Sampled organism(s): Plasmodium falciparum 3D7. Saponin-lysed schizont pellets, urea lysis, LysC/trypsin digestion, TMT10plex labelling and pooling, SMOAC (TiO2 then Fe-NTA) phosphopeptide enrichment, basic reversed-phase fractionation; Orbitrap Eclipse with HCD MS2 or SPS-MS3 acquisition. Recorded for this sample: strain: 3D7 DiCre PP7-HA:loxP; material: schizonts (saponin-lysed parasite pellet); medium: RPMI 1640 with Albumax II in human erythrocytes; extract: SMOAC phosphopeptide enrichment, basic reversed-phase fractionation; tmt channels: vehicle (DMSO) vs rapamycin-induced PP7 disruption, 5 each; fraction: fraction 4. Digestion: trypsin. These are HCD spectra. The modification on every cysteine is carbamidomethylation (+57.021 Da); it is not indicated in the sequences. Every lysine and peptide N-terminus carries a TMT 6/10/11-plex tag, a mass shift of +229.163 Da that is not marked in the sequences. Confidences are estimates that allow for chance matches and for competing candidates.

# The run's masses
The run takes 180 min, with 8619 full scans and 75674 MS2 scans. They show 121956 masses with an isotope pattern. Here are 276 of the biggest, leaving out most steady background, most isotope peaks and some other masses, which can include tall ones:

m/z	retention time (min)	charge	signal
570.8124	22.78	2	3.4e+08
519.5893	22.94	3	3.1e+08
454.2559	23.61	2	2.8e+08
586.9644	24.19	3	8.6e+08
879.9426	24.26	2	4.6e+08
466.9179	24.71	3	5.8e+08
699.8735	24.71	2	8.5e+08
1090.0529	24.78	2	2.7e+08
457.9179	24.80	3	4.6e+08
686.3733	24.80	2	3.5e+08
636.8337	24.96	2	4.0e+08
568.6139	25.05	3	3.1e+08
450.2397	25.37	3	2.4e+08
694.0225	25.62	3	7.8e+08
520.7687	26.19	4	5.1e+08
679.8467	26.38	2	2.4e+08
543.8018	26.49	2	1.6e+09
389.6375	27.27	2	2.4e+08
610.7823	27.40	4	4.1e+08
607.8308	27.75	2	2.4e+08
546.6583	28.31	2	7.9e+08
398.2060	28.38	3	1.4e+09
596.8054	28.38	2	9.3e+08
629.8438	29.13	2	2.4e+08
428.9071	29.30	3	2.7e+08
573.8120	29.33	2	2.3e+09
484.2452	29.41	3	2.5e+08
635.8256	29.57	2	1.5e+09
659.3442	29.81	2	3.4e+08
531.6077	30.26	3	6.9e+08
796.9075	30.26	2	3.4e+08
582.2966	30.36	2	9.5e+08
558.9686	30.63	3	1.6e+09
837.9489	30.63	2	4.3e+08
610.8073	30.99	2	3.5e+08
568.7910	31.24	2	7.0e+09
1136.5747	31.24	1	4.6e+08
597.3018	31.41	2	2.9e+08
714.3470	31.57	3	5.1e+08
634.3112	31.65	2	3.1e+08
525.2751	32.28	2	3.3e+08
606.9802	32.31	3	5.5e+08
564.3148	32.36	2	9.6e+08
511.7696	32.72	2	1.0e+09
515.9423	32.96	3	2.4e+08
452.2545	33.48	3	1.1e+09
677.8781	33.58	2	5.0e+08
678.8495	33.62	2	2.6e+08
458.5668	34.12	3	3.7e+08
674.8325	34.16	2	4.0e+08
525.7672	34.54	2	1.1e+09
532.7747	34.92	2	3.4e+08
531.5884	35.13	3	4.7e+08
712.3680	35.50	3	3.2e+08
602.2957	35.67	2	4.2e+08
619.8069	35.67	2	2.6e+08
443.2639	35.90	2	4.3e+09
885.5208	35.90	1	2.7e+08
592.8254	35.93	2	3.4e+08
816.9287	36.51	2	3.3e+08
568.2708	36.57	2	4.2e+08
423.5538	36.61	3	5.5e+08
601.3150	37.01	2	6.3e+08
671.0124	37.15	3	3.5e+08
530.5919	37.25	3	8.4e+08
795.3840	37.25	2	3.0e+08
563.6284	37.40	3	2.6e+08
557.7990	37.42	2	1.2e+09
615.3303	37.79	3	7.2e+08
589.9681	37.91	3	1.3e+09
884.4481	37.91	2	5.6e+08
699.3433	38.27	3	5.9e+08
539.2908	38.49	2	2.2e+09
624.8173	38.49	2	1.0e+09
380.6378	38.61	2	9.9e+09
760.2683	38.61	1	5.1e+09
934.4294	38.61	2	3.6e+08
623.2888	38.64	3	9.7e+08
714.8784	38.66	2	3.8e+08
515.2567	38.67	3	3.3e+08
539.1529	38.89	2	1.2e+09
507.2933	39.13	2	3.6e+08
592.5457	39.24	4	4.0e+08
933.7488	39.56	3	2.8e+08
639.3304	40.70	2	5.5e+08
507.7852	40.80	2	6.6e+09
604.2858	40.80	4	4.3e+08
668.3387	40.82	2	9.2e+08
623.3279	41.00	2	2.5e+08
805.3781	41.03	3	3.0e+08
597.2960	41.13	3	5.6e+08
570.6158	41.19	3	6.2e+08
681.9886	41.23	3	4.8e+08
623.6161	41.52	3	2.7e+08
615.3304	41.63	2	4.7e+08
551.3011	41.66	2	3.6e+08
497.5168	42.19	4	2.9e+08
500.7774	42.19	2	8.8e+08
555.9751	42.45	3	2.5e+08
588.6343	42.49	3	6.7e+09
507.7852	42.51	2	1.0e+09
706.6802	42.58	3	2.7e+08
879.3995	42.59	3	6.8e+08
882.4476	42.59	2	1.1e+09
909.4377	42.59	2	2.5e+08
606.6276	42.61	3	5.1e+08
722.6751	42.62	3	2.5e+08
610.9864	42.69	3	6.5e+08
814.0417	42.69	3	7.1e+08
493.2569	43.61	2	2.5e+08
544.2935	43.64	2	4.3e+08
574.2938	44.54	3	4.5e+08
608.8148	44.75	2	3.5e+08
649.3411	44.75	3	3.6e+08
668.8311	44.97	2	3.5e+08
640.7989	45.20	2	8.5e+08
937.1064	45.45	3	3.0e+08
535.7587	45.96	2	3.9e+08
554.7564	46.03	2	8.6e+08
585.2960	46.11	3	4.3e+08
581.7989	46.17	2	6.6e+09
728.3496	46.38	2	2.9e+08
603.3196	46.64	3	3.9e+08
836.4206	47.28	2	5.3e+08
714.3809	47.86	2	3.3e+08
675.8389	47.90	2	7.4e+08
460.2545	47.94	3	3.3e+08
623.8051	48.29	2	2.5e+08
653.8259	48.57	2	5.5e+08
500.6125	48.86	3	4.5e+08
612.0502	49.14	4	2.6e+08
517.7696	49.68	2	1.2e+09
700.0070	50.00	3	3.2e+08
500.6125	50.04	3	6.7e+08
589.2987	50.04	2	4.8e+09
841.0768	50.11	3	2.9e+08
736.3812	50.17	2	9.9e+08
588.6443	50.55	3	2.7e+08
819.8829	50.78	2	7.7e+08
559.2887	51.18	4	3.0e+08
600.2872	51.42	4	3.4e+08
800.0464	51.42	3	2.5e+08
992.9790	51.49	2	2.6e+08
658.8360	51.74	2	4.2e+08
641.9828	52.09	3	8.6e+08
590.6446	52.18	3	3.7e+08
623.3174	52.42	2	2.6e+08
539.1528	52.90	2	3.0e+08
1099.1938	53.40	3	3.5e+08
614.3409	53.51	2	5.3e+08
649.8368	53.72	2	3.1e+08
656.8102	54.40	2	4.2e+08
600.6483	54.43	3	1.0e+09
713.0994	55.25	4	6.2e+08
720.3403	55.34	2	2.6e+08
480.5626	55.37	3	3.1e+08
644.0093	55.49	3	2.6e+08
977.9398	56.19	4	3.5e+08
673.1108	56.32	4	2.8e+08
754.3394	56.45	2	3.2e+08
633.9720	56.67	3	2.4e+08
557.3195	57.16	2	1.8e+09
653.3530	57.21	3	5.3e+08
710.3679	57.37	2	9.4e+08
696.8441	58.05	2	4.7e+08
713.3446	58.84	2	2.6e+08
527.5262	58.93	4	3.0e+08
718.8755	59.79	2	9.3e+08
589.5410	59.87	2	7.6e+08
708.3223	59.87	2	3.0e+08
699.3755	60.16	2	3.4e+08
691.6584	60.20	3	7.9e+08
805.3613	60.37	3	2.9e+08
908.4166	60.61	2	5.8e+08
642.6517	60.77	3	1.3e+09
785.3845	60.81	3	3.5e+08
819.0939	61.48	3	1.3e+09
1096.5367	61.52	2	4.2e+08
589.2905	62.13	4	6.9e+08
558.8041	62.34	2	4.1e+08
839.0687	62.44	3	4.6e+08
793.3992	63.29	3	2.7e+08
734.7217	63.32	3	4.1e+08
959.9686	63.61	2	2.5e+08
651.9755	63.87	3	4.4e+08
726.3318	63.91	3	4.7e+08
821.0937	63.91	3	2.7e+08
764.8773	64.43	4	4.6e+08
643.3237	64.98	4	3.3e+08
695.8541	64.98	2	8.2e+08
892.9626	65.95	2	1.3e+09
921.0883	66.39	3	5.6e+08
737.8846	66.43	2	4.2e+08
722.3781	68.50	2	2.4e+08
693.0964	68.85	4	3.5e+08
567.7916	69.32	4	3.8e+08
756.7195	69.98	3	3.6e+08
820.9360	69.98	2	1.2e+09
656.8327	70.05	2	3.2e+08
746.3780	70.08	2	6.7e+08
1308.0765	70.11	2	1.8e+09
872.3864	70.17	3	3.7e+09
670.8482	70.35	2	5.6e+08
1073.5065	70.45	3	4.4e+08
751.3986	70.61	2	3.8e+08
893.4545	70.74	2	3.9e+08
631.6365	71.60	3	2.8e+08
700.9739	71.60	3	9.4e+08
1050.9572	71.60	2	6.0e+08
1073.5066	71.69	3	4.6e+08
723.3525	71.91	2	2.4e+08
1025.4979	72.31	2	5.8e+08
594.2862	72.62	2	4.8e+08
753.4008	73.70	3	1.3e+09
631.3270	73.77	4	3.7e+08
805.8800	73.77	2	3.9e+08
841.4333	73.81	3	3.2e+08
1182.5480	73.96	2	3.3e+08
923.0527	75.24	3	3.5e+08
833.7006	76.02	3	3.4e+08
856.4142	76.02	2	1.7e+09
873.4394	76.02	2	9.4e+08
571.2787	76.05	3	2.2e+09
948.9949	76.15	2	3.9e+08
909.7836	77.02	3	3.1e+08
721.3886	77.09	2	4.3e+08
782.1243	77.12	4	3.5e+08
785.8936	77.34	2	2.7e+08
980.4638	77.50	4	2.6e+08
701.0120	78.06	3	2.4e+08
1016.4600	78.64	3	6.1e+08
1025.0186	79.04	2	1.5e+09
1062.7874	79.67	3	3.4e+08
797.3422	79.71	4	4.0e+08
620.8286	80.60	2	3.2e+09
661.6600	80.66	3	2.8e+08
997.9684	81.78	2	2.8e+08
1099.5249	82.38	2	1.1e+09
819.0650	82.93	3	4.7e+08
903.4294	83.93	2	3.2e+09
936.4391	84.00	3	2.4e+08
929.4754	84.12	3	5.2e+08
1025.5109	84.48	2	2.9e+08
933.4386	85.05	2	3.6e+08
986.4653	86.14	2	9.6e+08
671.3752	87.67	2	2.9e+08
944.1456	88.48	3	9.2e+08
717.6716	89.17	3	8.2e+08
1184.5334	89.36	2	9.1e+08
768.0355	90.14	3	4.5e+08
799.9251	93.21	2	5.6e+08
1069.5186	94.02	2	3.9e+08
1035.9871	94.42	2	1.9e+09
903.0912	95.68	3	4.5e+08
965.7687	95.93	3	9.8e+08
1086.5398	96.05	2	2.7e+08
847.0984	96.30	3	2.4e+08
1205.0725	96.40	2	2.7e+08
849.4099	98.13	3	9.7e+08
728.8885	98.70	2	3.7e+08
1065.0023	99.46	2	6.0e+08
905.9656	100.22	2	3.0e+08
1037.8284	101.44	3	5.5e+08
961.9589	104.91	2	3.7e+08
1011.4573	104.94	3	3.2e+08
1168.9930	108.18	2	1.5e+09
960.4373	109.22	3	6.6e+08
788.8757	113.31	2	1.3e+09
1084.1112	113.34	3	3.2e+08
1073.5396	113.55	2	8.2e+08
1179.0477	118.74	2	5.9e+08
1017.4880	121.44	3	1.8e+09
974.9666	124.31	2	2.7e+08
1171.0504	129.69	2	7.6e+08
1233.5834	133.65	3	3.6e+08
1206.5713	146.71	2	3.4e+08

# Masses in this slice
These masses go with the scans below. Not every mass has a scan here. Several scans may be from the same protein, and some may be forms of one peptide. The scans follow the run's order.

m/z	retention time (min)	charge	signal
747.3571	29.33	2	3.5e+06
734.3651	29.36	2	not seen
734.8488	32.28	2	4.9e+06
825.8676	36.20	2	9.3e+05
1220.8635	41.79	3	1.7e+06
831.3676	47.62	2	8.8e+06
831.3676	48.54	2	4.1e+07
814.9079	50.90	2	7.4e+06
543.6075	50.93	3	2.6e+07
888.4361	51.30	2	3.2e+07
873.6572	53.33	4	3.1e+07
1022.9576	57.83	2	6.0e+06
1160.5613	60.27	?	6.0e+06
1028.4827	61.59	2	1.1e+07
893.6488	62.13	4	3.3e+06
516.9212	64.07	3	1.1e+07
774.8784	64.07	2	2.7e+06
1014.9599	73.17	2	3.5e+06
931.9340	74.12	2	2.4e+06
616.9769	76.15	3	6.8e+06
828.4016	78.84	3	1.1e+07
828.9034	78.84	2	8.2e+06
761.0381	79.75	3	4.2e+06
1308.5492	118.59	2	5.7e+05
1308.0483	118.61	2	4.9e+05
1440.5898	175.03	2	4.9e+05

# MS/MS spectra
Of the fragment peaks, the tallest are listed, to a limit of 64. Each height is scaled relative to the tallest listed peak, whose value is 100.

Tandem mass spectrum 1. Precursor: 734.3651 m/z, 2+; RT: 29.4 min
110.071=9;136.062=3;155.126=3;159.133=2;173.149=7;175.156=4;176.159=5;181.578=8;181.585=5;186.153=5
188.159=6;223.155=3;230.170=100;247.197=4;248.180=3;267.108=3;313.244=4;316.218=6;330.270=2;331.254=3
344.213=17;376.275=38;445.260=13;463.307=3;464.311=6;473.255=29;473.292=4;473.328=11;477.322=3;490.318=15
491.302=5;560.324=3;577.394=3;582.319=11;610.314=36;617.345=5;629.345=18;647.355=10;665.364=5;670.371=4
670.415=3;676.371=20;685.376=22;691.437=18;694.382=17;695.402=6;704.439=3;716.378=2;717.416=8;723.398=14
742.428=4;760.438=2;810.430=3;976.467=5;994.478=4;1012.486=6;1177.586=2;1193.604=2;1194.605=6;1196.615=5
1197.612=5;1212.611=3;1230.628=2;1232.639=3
Assignments: y1 +K (376.275) | y2 +D (491.302) | b1 +N (344.213) | b2 +E (473.255) | b3 +H (610.314) | b4 +I (723.398) | b5 +S (810.430) | y2-18 (473.292) | y3-98 (560.324) | y4-98 (647.355) | y5-98 (760.438) | b7-98 (994.478) | a1 (316.218) | a2 (445.260) | a3 (582.319) | a4 (695.402) | p-98^2 (685.376) | imm. H (110.071) | tag ion (230.170)
Rank 1: NEHISS(ph)DK (confidence 98%)
Source protein: Uncharacterized protein (PF3D7_0930800, C0H577)

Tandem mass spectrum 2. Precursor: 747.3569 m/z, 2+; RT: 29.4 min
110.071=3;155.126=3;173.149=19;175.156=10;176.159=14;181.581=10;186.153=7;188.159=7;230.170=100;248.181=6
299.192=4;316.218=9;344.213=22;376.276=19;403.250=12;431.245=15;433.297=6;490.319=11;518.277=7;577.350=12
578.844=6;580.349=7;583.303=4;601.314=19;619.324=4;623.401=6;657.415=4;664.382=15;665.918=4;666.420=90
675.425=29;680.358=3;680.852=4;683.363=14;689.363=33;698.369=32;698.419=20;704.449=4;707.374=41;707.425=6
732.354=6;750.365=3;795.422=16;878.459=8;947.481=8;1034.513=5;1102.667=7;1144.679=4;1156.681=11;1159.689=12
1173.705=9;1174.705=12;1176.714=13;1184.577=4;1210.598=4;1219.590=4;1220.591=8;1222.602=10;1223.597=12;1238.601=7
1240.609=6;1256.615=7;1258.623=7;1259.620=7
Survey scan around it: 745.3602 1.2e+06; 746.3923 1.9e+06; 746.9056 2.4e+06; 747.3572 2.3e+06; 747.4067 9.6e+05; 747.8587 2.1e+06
Assignments: y1 +K (376.276) | y2 +G (433.297) | y3 +G (490.319) | y4 +S (577.350) | y5 +S (664.382) | y6 +M (795.422) | b1 +N (344.213) | b2 +S (431.245) | b3 +S (518.277) | y7-98 (878.459) | b4-98 (601.314) | b5-98 (732.354) | a1 (316.218) | a2 (403.250) | p-98^2 (698.369) | tag ion (230.170)
Rank 1: NSST(ph)MSSGGK (confidence 90%) or NSSTMS(ph)SGGK (confidence 5%)
Source protein: Uncharacterized protein (PF3D7_0930800, C0H577)

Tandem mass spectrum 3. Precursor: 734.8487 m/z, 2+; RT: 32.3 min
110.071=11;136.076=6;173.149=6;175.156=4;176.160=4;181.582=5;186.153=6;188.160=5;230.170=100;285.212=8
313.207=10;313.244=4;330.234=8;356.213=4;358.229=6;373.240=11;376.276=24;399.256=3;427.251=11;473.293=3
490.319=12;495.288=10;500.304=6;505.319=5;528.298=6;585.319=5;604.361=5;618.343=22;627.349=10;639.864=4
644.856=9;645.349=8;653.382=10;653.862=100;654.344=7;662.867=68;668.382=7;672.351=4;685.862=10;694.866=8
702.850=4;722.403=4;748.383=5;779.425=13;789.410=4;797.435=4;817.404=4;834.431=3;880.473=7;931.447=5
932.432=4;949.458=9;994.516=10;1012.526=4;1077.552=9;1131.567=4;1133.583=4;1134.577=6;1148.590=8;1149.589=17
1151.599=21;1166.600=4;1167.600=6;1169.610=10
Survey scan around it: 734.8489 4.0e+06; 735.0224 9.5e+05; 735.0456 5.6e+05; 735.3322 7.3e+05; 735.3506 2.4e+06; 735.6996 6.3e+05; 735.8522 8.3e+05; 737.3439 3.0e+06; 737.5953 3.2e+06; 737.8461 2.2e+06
Assignments: y1 +K (376.276) | y2 +N (490.319) | y3 +Y (653.382) | y2-17 (473.293) | y4-98 (722.403) | y5-98 (779.425) | y6-98 (880.473) | y7-98 (994.516) | b2-64 (427.251) | b3-64 (528.298) | b4-64 (585.319) | p-98^2 (685.862) | p-64^2 (702.850) | imm. Y (136.076) | tag ion (230.170)
Rank 1: M(ox)NTGS(ph)YNK (confidence 75%) or M(ox)NT(ph)GSYNK (confidence 15%)
Source protein: Uncharacterized protein (PF3D7_0930800, C0H577)

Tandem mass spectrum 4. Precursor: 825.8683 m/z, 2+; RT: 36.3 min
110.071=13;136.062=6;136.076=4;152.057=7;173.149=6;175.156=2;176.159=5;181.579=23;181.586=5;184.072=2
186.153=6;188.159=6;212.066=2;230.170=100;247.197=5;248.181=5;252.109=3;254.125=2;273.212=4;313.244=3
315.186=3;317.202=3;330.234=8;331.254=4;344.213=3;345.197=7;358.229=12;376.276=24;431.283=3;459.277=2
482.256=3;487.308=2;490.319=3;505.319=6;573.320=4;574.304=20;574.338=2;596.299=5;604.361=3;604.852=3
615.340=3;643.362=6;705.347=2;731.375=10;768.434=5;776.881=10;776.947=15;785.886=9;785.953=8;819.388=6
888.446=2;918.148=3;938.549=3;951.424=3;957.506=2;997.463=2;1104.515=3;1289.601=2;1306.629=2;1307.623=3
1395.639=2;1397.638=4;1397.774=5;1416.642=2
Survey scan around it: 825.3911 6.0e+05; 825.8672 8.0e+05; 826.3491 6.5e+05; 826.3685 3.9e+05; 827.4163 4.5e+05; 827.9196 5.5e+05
Assignments: y1 +K (376.276) | y2 +E (505.319) | b1 +Q (358.229) | b2 +T (459.277) | b3 +D (574.304) | b4 +M (705.347) | b5 +N (819.388) | y2-18 (487.308) | y3-98 (574.338) | a1 (330.234) | a2 (431.283) | p-98^2 (776.881) | tag ion (230.170)
Rank 1: QTDMNCS(ph)EK (confidence 99%)
Source protein: Uncharacterized protein (PF3D7_0930800, C0H577)

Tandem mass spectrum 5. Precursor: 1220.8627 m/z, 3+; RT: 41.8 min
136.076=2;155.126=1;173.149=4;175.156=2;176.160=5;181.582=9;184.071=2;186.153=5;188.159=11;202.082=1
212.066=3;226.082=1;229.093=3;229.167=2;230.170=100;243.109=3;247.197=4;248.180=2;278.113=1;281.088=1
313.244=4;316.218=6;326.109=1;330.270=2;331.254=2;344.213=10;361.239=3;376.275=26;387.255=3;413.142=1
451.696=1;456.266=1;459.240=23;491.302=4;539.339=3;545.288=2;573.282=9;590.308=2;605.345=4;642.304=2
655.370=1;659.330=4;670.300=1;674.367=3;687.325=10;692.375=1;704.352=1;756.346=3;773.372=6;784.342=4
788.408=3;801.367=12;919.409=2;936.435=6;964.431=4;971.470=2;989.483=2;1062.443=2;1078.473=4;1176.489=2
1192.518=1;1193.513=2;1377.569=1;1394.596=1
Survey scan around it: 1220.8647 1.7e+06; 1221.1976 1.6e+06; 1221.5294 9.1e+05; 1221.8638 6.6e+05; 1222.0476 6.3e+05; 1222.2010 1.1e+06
Assignments: y1 +K (376.275) | y2 +D (491.302) | y3 +N (605.345) | y4 +S (692.375) | b1 +N (344.213) | b2 +D (459.240) | b3 +N (573.282) | b4 +N (687.325) | b5 +N (801.367) | b6 +Y (964.431) | b7 +N (1078.473) | b8 +N (1192.518) | y4-18 (674.367) | y5-18 (788.408) | y7-98 (989.483) | b4-17 (670.300) | b5-17 (784.342) | a1 (316.218) | a3 (545.288) | a4 (659.330) | a5 (773.372) | a6 (936.435) | imm. Y (136.076) | tag ion (230.170) | b8 iso1 (1193.513)
Rank 1: NDNNNYNNS(ph)NQNINCNKS(ph)NNSNDK (confidence 55%) or NDNNNYNNS(ph)NQNINCNKSNNS(ph)NDK (confidence 40%)
Source protein: Uncharacterized protein (PF3D7_0930800, C0H577)

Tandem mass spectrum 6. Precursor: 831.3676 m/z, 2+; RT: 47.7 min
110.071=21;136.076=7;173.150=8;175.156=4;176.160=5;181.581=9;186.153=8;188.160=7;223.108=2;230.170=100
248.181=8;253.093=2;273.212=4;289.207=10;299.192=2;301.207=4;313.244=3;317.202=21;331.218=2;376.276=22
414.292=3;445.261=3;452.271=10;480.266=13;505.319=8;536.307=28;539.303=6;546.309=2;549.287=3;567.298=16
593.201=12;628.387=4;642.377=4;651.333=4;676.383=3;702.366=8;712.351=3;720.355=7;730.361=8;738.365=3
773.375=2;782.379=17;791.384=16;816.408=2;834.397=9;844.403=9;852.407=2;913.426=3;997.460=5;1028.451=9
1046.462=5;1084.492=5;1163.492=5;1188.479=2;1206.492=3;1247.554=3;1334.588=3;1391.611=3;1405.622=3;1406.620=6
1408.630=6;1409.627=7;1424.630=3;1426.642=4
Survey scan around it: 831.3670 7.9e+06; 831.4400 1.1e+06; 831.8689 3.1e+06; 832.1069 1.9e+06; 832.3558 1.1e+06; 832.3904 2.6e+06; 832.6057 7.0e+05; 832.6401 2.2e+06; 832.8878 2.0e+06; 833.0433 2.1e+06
Assignments: y1 +K (376.276) | y2 +C (536.307) | y3 +D (651.333) | b1 +S (317.202) | b2 +Y (480.266) | b3 +S (567.298) | b4 +Y (730.361) | b5 +N (844.403) | y4-98 (720.355) | y5-98 (834.397) | y6-98 (997.460) | y7-98 (1084.492) | y8-98 (1247.554) | b3-18 (549.287) | b4-18 (712.351) | b6-98 (913.426) | b7-98 (1028.451) | b8-98 (1188.479) | a1 (289.207) | a2 (452.271) | a3 (539.303) | a4 (702.366) | a5 (816.408) | p-98^2 (782.379) | imm. Y (136.076) | tag ion (230.170)
Rank 1: SYSYNS(ph)DCK (confidence 99%)
Source protein: Uncharacterized protein (PF3D7_0930800, C0H577)

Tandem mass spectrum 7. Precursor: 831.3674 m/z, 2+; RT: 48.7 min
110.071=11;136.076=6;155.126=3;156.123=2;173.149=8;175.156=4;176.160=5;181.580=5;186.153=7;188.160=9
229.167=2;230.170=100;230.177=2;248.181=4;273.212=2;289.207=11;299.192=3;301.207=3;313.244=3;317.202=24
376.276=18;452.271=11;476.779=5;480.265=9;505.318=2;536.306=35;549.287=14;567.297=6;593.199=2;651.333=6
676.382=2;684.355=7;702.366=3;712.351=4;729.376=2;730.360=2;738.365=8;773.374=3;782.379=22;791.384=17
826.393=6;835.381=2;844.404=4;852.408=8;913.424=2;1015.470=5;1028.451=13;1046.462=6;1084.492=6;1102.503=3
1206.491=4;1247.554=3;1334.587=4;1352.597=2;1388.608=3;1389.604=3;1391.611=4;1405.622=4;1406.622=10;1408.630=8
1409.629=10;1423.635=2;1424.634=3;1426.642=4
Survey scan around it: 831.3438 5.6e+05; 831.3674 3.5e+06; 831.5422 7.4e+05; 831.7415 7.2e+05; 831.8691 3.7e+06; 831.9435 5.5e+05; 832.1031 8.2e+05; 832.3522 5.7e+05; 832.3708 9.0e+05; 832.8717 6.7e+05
Same precursor as scan 6. A modification may sit on another residue here, which would move the fragments between the two sites. The peaks in common include that scan's b1, b2, y1, y2 and y3.
Assignments: y1 +K (376.276) | y2 +C (536.306) | y3 +D (651.333) | y4 +S (738.365) | y5 +N (852.408) | y6 +Y (1015.470) | b1 +S (317.202) | b2 +Y (480.265) | y5-17 (835.381) | y7-98 (1084.492) | y8-98 (1247.554) | b3-98 (549.287) | b4-98 (712.351) | b5-98 (826.393) | b6-98 (913.424) | b7-98 (1028.451) | a1 (289.207) | a2 (452.271) | p-98^2 (782.379) | imm. Y (136.076) | tag ion (230.170)
Rank 1: SYS(ph)YNSDCK (confidence 99%)
Source protein: Uncharacterized protein (PF3D7_0930800, C0H577)

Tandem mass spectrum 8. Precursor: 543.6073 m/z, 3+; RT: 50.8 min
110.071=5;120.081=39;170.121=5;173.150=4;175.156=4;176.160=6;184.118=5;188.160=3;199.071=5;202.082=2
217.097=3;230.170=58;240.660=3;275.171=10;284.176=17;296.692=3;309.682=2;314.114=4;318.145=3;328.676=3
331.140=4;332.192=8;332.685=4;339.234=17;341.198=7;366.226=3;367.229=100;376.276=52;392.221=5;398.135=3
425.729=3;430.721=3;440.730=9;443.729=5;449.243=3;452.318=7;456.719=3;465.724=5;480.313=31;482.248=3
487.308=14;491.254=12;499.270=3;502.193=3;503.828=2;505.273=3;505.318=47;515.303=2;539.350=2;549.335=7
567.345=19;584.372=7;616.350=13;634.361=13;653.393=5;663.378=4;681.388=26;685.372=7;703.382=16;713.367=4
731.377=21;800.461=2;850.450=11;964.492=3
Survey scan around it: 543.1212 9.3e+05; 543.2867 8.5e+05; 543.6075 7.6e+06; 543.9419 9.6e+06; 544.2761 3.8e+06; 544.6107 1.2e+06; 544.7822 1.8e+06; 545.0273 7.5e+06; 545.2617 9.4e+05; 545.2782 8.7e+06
Assignments: y1 +K (376.276) | y2 +E (505.318) | y3 +E (634.361) | b1 +H (367.229) | b1^2 (184.118) | b2 +I (480.313) | b2^2 (240.660) | b3 +S (567.345) | b3^2 (284.176) | b4 +N (681.388) | b4^2 (341.198) | y2-18 (487.308) | y3-18 (616.350) | y4-98 (703.382) | y5-98 (850.450) | y5-98^2 (425.729) | y6-98 (964.492) | b3-18 (549.335) | b3-18^2 (275.171) | b4-18 (663.378) | b4-18^2 (332.192) | b4-17^2 (332.685) | b6-98^2 (449.243) | a1 (339.234) | a2 (452.318) | a3 (539.350) | a4 (653.393) | internal SN (202.082) | imm. H (110.071) | imm. F (120.081) | tag ion (230.170)
Rank 1: HISNFS(ph)EEK (confidence 99%)
Source protein: Uncharacterized protein (PF3D7_0930800, C0H577)

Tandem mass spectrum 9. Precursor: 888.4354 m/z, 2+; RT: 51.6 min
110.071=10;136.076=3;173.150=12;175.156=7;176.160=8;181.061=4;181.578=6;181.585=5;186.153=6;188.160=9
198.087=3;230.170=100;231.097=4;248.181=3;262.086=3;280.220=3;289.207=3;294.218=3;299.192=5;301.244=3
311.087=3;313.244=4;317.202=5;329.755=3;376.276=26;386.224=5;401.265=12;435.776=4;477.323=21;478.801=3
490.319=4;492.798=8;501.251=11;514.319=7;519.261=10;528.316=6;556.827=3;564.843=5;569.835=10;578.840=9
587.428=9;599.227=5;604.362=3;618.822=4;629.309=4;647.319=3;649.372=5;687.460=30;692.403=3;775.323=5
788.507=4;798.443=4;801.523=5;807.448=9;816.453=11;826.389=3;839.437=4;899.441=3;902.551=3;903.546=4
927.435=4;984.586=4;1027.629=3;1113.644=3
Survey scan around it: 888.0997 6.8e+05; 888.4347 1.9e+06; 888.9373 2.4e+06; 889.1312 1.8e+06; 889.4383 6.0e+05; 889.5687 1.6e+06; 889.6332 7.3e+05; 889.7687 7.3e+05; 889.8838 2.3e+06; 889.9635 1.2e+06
Assignments: y1 +K (376.276) | y2 +T (477.323) | y4 +PL (687.460) | y5 +T (788.507) | y6 +N (902.551) | b1 +S (317.202) | b3 +S(ph)D (599.227) | y8-64 (1113.644) | b2-98 (386.224) | b3-98 (501.251) | b4-98 (629.309) | a1 (289.207) | tag ion (230.170)
Rank 1: SS(ph)DQM(ox)NTPLTK (confidence 80%) or S(ph)SDQM(ox)NTPLTK (confidence 20%)
Source protein: Uncharacterized protein (PF3D7_0930800, C0H577)

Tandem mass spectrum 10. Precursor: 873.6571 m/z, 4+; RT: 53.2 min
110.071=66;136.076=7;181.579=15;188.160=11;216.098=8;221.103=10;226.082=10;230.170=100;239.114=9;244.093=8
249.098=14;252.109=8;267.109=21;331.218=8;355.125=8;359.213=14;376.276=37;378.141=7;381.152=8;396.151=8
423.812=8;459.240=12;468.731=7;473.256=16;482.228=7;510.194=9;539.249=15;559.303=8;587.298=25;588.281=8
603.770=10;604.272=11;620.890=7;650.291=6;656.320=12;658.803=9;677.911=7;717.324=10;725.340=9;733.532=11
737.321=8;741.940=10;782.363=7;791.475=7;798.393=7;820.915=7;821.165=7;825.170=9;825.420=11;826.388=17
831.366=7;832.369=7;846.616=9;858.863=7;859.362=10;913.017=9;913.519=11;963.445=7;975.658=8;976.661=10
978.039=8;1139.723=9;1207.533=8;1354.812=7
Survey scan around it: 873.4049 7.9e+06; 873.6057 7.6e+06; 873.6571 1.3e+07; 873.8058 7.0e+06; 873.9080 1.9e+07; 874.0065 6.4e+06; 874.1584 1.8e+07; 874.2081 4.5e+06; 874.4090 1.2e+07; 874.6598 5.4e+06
Assignments: y1 +K (376.276) | y2 +K (733.532) | y3 +L (846.616) | y3^2 (423.812) | y4 +E (975.658) | b1 +E (359.213) | b2 +N (473.256) | b3 +N (587.298) | b4-98 (656.320) | a1 (331.218) | a3 (559.303) | internal EHE-18 (378.141) | internal HNE (381.152) | internal EHE (396.151) | internal NEHE (510.194) | imm. H (110.071) | imm. Y (136.076) | tag ion (230.170)
Rank 1: ENNS(ph)S(ph)THNEHEENVQNTYELKK (confidence 30%) or ENNS(ph)ST(ph)HNEHEENVQNTYELKK (confidence 20%) or ENNSS(ph)T(ph)HNEHEENVQNTYELKK (confidence 10%) or ENNS(ph)STHNEHEENVQNTY(ph)ELKK (confidence 5%) or something unlisted (confidence 35%)
Source protein: Uncharacterized protein (PF3D7_0930800, C0H577), if the peptide is right

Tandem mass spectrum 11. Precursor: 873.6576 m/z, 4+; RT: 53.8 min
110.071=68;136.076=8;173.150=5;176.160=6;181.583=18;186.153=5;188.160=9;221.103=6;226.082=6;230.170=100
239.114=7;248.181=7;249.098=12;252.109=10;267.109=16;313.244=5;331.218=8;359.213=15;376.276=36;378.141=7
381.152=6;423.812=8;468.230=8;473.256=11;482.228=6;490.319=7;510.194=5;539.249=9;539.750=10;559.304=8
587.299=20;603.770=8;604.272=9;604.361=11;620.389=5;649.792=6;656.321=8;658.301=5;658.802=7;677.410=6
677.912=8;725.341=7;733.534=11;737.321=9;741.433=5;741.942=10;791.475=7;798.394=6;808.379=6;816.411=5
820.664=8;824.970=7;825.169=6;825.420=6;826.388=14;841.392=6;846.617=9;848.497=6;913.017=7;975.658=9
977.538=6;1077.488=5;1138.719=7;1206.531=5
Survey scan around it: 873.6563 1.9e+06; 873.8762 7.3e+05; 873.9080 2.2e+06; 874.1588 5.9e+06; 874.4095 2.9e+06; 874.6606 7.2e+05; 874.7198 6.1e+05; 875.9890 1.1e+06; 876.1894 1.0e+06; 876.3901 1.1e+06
Assignments: y1 +K (376.276) | y2 +K (733.534) | y3 +L (846.617) | y3^2 (423.812) | y4 +E (975.658) | y5 +Y (1138.719) | y6^2 +T (620.389) | y7^2 +N (677.410) | y8^2 +Q (741.433) | b1 +E (359.213) | b2 +N (473.256) | b3 +N (587.299) | b4-98 (656.321) | a1 (331.218) | a3 (559.304) | internal HNE (381.152) | internal NEHE (510.194) | imm. H (110.071) | imm. Y (136.076) | tag ion (230.170) | y7^2 iso1 (677.912)
Rank 1: ENNS(ph)S(ph)THNEHEENVQNTYELKK (confidence 50%) or ENNS(ph)ST(ph)HNEHEENVQNTYELKK (confidence 30%) or ENNSS(ph)T(ph)HNEHEENVQNTYELKK (confidence 20%)
Source protein: Uncharacterized protein (PF3D7_0930800, C0H577)

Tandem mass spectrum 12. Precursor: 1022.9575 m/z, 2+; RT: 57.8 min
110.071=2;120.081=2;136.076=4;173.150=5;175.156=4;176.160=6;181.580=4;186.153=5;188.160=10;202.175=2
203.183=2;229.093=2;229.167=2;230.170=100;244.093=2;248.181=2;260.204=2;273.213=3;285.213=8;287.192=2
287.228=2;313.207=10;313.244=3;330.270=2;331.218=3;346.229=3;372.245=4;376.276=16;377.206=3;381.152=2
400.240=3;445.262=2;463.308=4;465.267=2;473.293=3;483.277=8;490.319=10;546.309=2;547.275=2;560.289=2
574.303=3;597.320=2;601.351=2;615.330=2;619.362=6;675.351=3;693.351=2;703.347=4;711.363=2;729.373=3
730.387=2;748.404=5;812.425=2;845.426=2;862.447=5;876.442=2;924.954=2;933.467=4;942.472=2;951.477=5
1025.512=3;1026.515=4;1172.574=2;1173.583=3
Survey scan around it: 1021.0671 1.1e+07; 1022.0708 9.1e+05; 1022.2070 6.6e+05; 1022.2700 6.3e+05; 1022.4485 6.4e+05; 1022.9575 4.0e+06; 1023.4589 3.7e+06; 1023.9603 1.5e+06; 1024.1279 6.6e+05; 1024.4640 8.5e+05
Assignments: y1 +K (376.276) | y2 +N (490.319) | y3 +E (619.362) | y4 +E (748.404) | y5 +N (862.447) | y6 +Y (1025.512) | y7 +F (1172.574) | b1 +M(ox) (377.206) | y2-17 (473.293) | y3-18 (601.351) | y4-18 (730.387) | y5-17 (845.426) | b2-64 (400.240) | b3-98 (547.275) | imm. F (120.081) | imm. Y (136.076) | tag ion (230.170) | y6 iso1 (1026.515)
Rank 1: M(ox)ST(ph)NNFYNEENK (confidence 50%) or M(ox)S(ph)TNNFYNEENK (confidence 50%)
Source protein: Uncharacterized protein (PF3D7_0930800, C0H577)

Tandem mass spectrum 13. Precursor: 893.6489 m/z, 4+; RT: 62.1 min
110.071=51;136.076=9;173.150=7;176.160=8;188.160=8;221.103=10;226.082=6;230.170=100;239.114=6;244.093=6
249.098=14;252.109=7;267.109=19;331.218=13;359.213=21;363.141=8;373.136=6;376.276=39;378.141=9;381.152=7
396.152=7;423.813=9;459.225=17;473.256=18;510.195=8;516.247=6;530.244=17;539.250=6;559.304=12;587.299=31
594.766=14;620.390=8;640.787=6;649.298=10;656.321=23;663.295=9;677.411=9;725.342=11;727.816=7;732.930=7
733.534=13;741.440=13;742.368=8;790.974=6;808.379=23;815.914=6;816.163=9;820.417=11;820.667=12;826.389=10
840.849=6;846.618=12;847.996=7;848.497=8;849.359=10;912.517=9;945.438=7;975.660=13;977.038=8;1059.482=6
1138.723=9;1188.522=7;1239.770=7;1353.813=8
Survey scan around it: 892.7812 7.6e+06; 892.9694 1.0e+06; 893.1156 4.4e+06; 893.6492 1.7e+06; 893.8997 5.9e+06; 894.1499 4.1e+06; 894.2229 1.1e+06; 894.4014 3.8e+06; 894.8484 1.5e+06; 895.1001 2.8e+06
Assignments: y1 +K (376.276) | y2 +K (733.534) | y3 +L (846.618) | y3^2 (423.813) | y4 +E (975.660) | y5 +Y (1138.723) | y6 +T (1239.770) | y6^2 (620.390) | y7 +N (1353.813) | y7^2 (677.411) | y8^2 +Q (741.440) | y9^2 +V (790.974) | y10^2 +N (847.996) | y11^2 +E (912.517) | y12^2 +E (977.038) | b1 +E (359.213) | b2 +N (473.256) | b3 +N (587.299) | y8-17^2 (732.930) | b4-98 (656.321) | a1 (331.218) | a3 (559.304) | internal NE-18 (226.082) | internal EH-28 (239.114) | internal NE (244.093) | internal EH-18 (249.098) | internal HN (252.109) | internal EH (267.109) | internal HNE-18 (363.141) | internal EEN (373.136) | internal EHE-18 (378.141) | internal HNE (381.152) | internal EHE (396.152) | internal NEHE (510.195) | imm. H (110.071) | imm. Y (136.076) | tag ion (230.170) | y10^2 iso1 (848.497)
Rank 1: ENNS(ph)S(ph)T(ph)HNEHEENVQNTYELKK (confidence 45%) or something unlisted (confidence 55%)
Source protein: Uncharacterized protein (PF3D7_0930800, C0H577), if the peptide is right

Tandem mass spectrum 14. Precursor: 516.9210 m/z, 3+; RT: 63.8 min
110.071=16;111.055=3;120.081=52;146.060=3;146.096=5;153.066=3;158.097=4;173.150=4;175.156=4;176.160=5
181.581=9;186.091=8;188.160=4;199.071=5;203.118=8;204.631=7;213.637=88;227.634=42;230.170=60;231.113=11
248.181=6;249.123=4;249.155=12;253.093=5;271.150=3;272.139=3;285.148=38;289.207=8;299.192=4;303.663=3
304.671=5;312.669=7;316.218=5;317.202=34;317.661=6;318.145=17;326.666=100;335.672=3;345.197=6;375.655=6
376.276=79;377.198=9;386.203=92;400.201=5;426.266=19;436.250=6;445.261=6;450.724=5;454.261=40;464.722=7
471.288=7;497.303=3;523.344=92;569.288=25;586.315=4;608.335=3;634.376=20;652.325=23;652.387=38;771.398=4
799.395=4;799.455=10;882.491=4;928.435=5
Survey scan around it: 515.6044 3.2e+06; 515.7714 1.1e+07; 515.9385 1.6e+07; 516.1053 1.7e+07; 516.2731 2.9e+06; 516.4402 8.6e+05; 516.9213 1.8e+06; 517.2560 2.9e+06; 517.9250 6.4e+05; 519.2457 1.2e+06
Assignments: y1 +K (376.276) | y2 +F (523.344) | y3 +E (652.387) | y4 +F (799.455) | b1 +S (317.202) | b2 +H (454.261) | b2^2 (227.634) | b3 +D (569.288) | b3^2 (285.148) | b4^2 +T(ph) (375.655) | y3-18 (634.376) | y5-98 (882.491) | b2-18 (436.250) | b4-98 (652.325) | b4-98^2 (326.666) | b5-98 (799.395) | b5-98^2 (400.201) | b6-98 (928.435) | b6-98^2 (464.722) | a1 (289.207) | a2 (426.266) | internal HD (253.093) | imm. H (110.071) | imm. F (120.081) | tag ion (230.170)
Rank 1: SHDT(ph)FEFK (confidence 99%)
Source protein: Uncharacterized protein (PF3D7_0930800, C0H577)

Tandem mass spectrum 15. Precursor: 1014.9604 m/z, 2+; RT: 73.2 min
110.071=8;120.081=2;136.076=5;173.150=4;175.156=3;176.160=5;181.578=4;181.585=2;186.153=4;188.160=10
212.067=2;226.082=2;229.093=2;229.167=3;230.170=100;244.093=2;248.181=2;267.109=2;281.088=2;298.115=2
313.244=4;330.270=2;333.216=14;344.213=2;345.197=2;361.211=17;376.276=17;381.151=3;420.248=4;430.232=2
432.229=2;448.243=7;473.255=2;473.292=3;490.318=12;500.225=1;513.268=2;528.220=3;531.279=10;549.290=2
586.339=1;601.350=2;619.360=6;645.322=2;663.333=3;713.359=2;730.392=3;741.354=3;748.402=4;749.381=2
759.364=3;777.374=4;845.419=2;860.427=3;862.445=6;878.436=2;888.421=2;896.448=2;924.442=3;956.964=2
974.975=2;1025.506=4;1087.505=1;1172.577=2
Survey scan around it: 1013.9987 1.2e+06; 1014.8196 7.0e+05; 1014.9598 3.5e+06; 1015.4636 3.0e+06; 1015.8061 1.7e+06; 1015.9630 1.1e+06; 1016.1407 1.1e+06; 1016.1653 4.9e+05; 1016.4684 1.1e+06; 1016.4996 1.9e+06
Assignments: y1 +K (376.276) | y2 +N (490.318) | y3 +E (619.360) | y4 +E (748.402) | y5 +N (862.445) | b1 +M (361.211) | b2 +S (448.243) | b3 +T (549.290) | b4 +N (663.333) | b5 +N (777.374) | b6 +F (924.442) | y2-17 (473.292) | y3-18 (601.350) | y4-18 (730.392) | y5-17 (845.419) | b2-18 (430.232) | b3-18 (531.279) | b4-18 (645.322) | b5-18 (759.364) | a1 (333.216) | a2 (420.248) | a5 (749.381) | a6 (896.448) | imm. F (120.081) | imm. Y (136.076) | tag ion (230.170)
Rank 1: MSTNNFY(ph)NEENK (confidence 95%) or MST(ph)NNFYNEENK (confidence 5%)
Source protein: Uncharacterized protein (PF3D7_0930800, C0H577)

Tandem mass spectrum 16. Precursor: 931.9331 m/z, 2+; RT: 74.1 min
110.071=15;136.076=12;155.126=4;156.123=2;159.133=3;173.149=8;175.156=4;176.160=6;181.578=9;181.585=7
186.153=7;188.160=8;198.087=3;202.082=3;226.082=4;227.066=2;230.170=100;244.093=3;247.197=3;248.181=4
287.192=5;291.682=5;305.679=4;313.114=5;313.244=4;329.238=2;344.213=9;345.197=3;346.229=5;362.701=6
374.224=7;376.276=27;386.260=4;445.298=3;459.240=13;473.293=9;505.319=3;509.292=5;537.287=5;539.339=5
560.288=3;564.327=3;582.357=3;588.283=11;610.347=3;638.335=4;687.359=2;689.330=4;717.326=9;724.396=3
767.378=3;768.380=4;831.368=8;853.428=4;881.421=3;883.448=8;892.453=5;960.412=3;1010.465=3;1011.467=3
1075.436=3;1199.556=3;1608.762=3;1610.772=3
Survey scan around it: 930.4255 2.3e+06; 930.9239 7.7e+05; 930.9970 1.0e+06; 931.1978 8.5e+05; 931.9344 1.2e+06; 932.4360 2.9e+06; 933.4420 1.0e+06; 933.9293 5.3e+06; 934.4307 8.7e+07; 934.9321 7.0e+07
Assignments: y1 +K (376.276) | y2 +Y (539.339) | b1 +G (287.192) | b2 +S (374.224) | b3 +Y (537.287) | b4 +T (638.335) | b5 +E (767.378) | b6 +N (881.421) | b7 +E (1010.465) | a2 (346.229) | a3 (509.292) | a6 (853.428) | imm. Y (136.076) | tag ion (230.170) | b7 iso1 (1011.467)
Rank 1: GSYTENES(ph)FYK (confidence 99%)
Source protein: Uncharacterized protein (PF3D7_0930800, C0H577)

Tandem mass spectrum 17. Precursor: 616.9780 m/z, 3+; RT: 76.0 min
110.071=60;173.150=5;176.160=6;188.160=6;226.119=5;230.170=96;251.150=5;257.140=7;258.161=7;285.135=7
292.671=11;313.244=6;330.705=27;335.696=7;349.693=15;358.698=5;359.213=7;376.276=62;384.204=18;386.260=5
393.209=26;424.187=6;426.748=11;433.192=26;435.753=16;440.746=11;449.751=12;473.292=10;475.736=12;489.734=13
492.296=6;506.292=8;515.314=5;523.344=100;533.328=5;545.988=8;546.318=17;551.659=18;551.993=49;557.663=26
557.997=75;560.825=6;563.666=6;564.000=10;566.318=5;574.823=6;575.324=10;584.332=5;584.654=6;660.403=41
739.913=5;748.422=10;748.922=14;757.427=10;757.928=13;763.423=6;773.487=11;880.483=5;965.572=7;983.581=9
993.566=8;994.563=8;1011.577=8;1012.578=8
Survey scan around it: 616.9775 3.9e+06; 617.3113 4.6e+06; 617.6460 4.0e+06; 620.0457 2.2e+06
Assignments: y1 +K (376.276) | y2 +F (523.344) | y3 +H (660.403) | y3^2 (330.705) | y4 +L (773.487) | b1 +E (359.213) | b2 +R (515.314) | b2^2 (258.161) | b3-98 (584.332) | b3-98^2 (292.671) | b4-98^2 (349.693) | b5-98^2 (433.192) | b6-98^2 (489.734) | imm. H (110.071) | tag ion (230.170)
Rank 1: ERS(ph)NS(ph)LLHFK (confidence 99%)
Source protein: Uncharacterized protein (PF3D7_0930800, C0H577)

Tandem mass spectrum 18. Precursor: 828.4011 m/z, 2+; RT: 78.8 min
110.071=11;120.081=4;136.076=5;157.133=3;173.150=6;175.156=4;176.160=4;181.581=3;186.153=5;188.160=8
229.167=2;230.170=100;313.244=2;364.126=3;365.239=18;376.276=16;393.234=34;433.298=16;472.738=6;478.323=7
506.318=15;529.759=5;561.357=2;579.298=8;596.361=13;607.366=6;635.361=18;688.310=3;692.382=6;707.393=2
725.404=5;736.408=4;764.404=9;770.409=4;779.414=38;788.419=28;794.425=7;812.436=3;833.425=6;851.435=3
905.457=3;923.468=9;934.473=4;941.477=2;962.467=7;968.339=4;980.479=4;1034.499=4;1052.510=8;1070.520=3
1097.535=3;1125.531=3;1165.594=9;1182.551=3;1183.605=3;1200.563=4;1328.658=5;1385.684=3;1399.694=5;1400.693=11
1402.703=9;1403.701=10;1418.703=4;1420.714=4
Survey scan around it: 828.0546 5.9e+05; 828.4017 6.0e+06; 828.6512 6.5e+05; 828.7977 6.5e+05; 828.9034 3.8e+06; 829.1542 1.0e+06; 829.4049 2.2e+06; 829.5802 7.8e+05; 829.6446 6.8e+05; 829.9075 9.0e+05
Assignments: y1 +K (376.276) | y2 +G (433.298) | y3 +Y (596.361) | y4 +E (725.404) | b1 +Y (393.234) | b2 +L (506.318) | b3 +E (635.361) | b4 +E (764.404) | y4-18 (707.393) | y5-98 (794.425) | y6-98 (923.468) | y7-98 (1052.510) | y8-98 (1165.594) | b5-98 (833.425) | b6-98 (962.467) | b7-98 (1125.531) | b8-98 (1182.551) | a1 (365.239) | a2 (478.323) | a3 (607.366) | a4 (736.408) | p-98^2 (779.414) | imm. Y (136.076) | tag ion (230.170)
Rank 1: YLEES(ph)EYGK (confidence 99%)
Source protein: Uncharacterized protein (PF3D7_0930800, C0H577)

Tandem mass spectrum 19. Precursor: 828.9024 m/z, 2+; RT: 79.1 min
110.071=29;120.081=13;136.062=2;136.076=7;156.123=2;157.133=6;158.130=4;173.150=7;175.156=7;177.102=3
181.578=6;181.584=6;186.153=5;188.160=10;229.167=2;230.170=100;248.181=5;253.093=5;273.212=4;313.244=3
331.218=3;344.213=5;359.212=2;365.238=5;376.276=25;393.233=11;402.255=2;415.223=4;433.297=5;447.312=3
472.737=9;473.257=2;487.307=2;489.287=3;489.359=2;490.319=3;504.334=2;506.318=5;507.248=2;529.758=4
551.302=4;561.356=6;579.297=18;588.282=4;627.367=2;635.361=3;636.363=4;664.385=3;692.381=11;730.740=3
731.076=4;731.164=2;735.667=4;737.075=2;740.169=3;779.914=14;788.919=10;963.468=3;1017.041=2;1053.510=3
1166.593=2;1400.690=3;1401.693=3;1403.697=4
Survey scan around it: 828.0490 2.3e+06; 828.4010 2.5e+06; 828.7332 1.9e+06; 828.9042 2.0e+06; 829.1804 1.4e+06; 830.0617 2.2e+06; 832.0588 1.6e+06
Assignments: y1 +K (376.276) | y2 +G (433.297) | b1 +Y (393.233) | b2 +L (506.318) | b3 +E (635.361) | a1 (365.238) | imm. Y (136.076) | tag ion (230.170) | b3 iso1 (636.363)
Rank 1: YLEES(ph)EYGK selected as M+1 (confidence 35%) or YLEESEY(ph)GK selected as M+1 (confidence 15%) or something unlisted (confidence 50%)
Source protein: Uncharacterized protein (PF3D7_0930800, C0H577), if the peptide is right

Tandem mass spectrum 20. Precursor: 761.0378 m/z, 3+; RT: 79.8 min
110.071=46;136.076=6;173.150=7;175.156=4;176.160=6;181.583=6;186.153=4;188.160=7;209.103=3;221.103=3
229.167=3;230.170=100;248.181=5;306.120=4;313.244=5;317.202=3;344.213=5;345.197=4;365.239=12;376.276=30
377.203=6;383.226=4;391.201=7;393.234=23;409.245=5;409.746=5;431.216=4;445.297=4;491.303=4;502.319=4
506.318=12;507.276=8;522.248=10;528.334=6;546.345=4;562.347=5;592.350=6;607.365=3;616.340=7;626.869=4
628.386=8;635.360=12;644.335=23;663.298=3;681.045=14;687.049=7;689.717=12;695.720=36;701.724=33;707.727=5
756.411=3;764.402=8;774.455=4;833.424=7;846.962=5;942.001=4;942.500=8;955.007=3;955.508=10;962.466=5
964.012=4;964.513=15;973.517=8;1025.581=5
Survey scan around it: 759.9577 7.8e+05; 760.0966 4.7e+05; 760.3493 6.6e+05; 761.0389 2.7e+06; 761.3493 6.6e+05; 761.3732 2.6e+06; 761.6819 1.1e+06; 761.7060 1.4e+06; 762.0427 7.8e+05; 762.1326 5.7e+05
Relative to scan 18, this peptide measures about 625.30 Da heavier. Recurring here: scan 18's b1, b2, b3, b4 and y1.
Assignments: y1 +K (376.276) | b1 +Y (393.234) | b2 +L (506.318) | b3 +E (635.360) | b4 +E (764.402) | y2-98 (445.297) | y3-98 (546.345) | y6-98^2 (562.347) | y7-98^2 (626.869) | b5-98 (833.424) | b6-98 (962.466) | a1 (365.239) | a3 (607.365) | imm. Y (136.076) | tag ion (230.170)
Rank 1: YLEES(ph)EYGKTS(ph)K (confidence 80%) or YLEES(ph)EYGKT(ph)SK (confidence 5%) or something unlisted (confidence 15%)
Source protein: Uncharacterized protein (PF3D7_0930800, C0H577)

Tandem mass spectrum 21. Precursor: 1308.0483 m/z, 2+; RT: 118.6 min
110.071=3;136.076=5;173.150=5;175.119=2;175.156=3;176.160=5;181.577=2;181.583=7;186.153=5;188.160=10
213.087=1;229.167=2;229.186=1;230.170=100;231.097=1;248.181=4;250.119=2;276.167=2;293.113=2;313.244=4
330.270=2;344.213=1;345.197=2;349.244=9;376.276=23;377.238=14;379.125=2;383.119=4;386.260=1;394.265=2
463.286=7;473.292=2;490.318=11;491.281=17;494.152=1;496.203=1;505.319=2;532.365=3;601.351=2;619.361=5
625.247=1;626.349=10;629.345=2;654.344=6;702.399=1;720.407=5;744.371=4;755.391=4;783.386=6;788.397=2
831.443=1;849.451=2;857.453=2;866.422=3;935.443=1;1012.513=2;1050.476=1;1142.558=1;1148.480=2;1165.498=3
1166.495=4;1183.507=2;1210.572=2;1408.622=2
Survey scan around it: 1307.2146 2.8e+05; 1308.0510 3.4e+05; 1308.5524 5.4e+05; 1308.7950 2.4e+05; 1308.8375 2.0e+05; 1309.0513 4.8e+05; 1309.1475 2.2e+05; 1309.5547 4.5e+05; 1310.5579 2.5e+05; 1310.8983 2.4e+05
Assignments: y1 +K (376.276) | y2 +N (490.318) | y3 +E (619.361) | y4 +T (720.407) | y5 +E (849.451) | y6 +Y (1012.513) | b1 +F (377.238) | b2 +N (491.281) | b3 +Y (654.344) | b4 +E (783.386) | y2-17 (473.292) | y3-18 (601.351) | y4-18 (702.399) | y5-18 (831.443) | b5-98 (866.422) | a1 (349.244) | a2 (463.286) | a3 (626.349) | a4 (755.391) | imm. Y (136.076) | tag ion (230.170)
Rank 1: FNYET(ph)S(ph)DDLEYETENK (confidence 75%) or FNYETS(ph)DDLEY(ph)ETENK (confidence 10%) or FNYET(ph)SDDLEY(ph)ETENK (confidence 10%)
Source protein: Uncharacterized protein (PF3D7_0930800, C0H577)

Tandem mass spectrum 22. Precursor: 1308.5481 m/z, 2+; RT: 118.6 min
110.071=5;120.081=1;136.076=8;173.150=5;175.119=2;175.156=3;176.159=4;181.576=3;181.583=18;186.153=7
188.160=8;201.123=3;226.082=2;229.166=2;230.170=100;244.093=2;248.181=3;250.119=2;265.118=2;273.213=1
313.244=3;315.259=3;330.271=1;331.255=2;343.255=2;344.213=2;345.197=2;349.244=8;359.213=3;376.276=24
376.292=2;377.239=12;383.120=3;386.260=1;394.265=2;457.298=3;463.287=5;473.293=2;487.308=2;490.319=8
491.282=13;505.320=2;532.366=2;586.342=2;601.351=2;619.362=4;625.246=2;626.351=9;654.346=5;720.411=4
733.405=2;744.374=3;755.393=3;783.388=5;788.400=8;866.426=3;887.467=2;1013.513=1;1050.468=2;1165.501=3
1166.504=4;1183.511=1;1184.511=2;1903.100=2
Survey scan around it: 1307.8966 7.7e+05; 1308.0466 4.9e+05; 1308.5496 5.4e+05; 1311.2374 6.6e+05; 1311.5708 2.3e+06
Assignments: y1 +K (376.276) | y2 +N (490.319) | y3 +E (619.362) | y4 +T (720.411) | b1 +F (377.239) | b2 +N (491.282) | b3 +Y (654.346) | b4 +E (783.388) | y2-17 (473.293) | y3-18 (601.351) | b5-18 (866.426) | b8-98 (1183.511) | a1 (349.244) | a2 (463.287) | a3 (626.351) | a4 (755.393) | imm. F (120.081) | imm. Y (136.076) | tag ion (230.170) | b8-98 iso1 (1184.511)
Rank 1: FNYETS(ph)DDLEY(ph)ETENK selected as M+1 (confidence 40%) or FNYET(ph)SDDLEY(ph)ETENK selected as M+1 (confidence 40%) or FNYET(ph)SDDLEYET(ph)ENK selected as M+1 (confidence 5%) or FNYET(ph)S(ph)DDLEYETENK selected as M+1 (confidence 5%)
Source protein: Uncharacterized protein (PF3D7_0930800, C0H577)

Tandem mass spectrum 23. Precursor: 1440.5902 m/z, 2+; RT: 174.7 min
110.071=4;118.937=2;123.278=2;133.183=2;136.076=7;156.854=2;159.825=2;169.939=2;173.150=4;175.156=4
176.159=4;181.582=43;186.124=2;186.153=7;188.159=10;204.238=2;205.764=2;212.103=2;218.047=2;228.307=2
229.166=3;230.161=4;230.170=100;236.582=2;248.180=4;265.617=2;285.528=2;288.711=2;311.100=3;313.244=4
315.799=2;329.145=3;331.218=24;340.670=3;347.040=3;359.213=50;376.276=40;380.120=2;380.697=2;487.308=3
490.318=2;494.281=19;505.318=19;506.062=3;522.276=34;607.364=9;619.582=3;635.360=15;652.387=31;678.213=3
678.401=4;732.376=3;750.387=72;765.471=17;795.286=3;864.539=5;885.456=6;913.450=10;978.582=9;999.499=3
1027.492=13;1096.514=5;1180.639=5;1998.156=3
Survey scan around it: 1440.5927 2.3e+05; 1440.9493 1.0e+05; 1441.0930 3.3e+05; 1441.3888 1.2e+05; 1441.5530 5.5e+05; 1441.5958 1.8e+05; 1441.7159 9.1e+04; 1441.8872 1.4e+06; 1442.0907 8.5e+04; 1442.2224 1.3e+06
Assignments: y1 +K (376.276) | y2 +E (505.318) | y3 +F (652.387) | y4 +L (765.471) | y5 +V (864.539) | y6 +N (978.582) | y8 +SD (1180.639) | b1 +E (359.213) | b2 +Y (522.276) | b3 +L (635.360) | b4 +D (750.387) | b5 +Y (913.450) | b6 +N (1027.492) | y2-18 (487.308) | b4-18 (732.376) | b7-98 (1096.514) | a1 (331.218) | a2 (494.281) | a3 (607.364) | a5 (885.456) | a6 (999.499) | internal DNV (329.145) | imm. Y (136.076) | tag ion (230.170)
Rank 1: EYLDYNS(ph)S(ph)S(ph)GDSDNVLFEK (confidence 90%)
Source protein: Uncharacterized protein (PF3D7_0930800, C0H577)

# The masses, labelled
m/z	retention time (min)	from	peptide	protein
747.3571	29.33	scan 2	NSST(ph)MSSGGK (site uncertain)	Uncharacterized protein (C0H577)
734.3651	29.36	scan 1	NEHISS(ph)DK	Uncharacterized protein (C0H577)
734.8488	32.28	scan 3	M(ox)NTGS(ph)YNK (site uncertain)	Uncharacterized protein (C0H577)
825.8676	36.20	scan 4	QTDMNCS(ph)EK	Uncharacterized protein (C0H577)
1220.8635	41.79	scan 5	NDNNNYNNS(ph)NQNINCNKS(ph)NNSNDK (site uncertain)	Uncharacterized protein (C0H577)
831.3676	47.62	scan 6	SYSYNS(ph)DCK	Uncharacterized protein (C0H577)
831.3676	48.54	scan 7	SYS(ph)YNSDCK	Uncharacterized protein (C0H577)
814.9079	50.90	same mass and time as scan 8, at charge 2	HISNFS(ph)EEK	Uncharacterized protein (C0H577)
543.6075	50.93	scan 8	HISNFS(ph)EEK	Uncharacterized protein (C0H577)
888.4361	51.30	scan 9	SS(ph)DQM(ox)NTPLTK (site uncertain)	Uncharacterized protein (C0H577)
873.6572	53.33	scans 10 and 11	ENNS(ph)S(ph)THNEHEENVQNTYELKK (site uncertain)	Uncharacterized protein (C0H577)
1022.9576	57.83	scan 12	M(ox)ST(ph)NNFYNEENK (site uncertain)	Uncharacterized protein (C0H577)
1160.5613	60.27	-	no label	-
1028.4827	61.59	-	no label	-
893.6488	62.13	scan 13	ENNS(ph)S(ph)T(ph)HNEHEENVQNTYELKK (only a guess)	Uncharacterized protein (C0H577), if the peptide is right
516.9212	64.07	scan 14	SHDT(ph)FEFK	Uncharacterized protein (C0H577)
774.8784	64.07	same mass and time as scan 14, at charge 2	SHDT(ph)FEFK	Uncharacterized protein (C0H577)
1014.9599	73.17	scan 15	MSTNNFY(ph)NEENK (site uncertain)	Uncharacterized protein (C0H577)
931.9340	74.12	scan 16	GSYTENES(ph)FYK	Uncharacterized protein (C0H577)
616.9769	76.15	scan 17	ERS(ph)NS(ph)LLHFK	Uncharacterized protein (C0H577)
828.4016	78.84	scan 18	YLEES(ph)EYGK	Uncharacterized protein (C0H577)
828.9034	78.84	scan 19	YLEES(ph)EYGK selected as M+1 (only a guess)	Uncharacterized protein (C0H577), if the peptide is right
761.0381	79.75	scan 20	YLEES(ph)EYGKTS(ph)K (site uncertain)	Uncharacterized protein (C0H577)
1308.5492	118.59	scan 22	FNYETS(ph)DDLEY(ph)ETENK selected as M+1 (site uncertain)	Uncharacterized protein (C0H577)
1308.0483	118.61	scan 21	FNYET(ph)S(ph)DDLEYETENK (site uncertain)	Uncharacterized protein (C0H577)
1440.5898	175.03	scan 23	EYLDYNS(ph)S(ph)S(ph)GDSDNVLFEK	Uncharacterized protein (C0H577)

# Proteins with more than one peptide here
- Scans 1, 2, 3, 4, 5, 6, 7, 8, 9, 11, 12, 14, 15, 16, 17, 18, 20, 21, 22 and 23: 17 peptides of Uncharacterized protein (PF3D7_0930800, C0H577). These scans cover residues 187-196, 503-513, 538-568, 718-734, 795-802, 857-867, 1398-1406, 1789-1812, 2488-2495, 2536-2551, 3065-3076, 3295-3313, 3503-3514 and 3519-3528 of its 4568 residues. Scans 10, 13 and 19 may belong here too.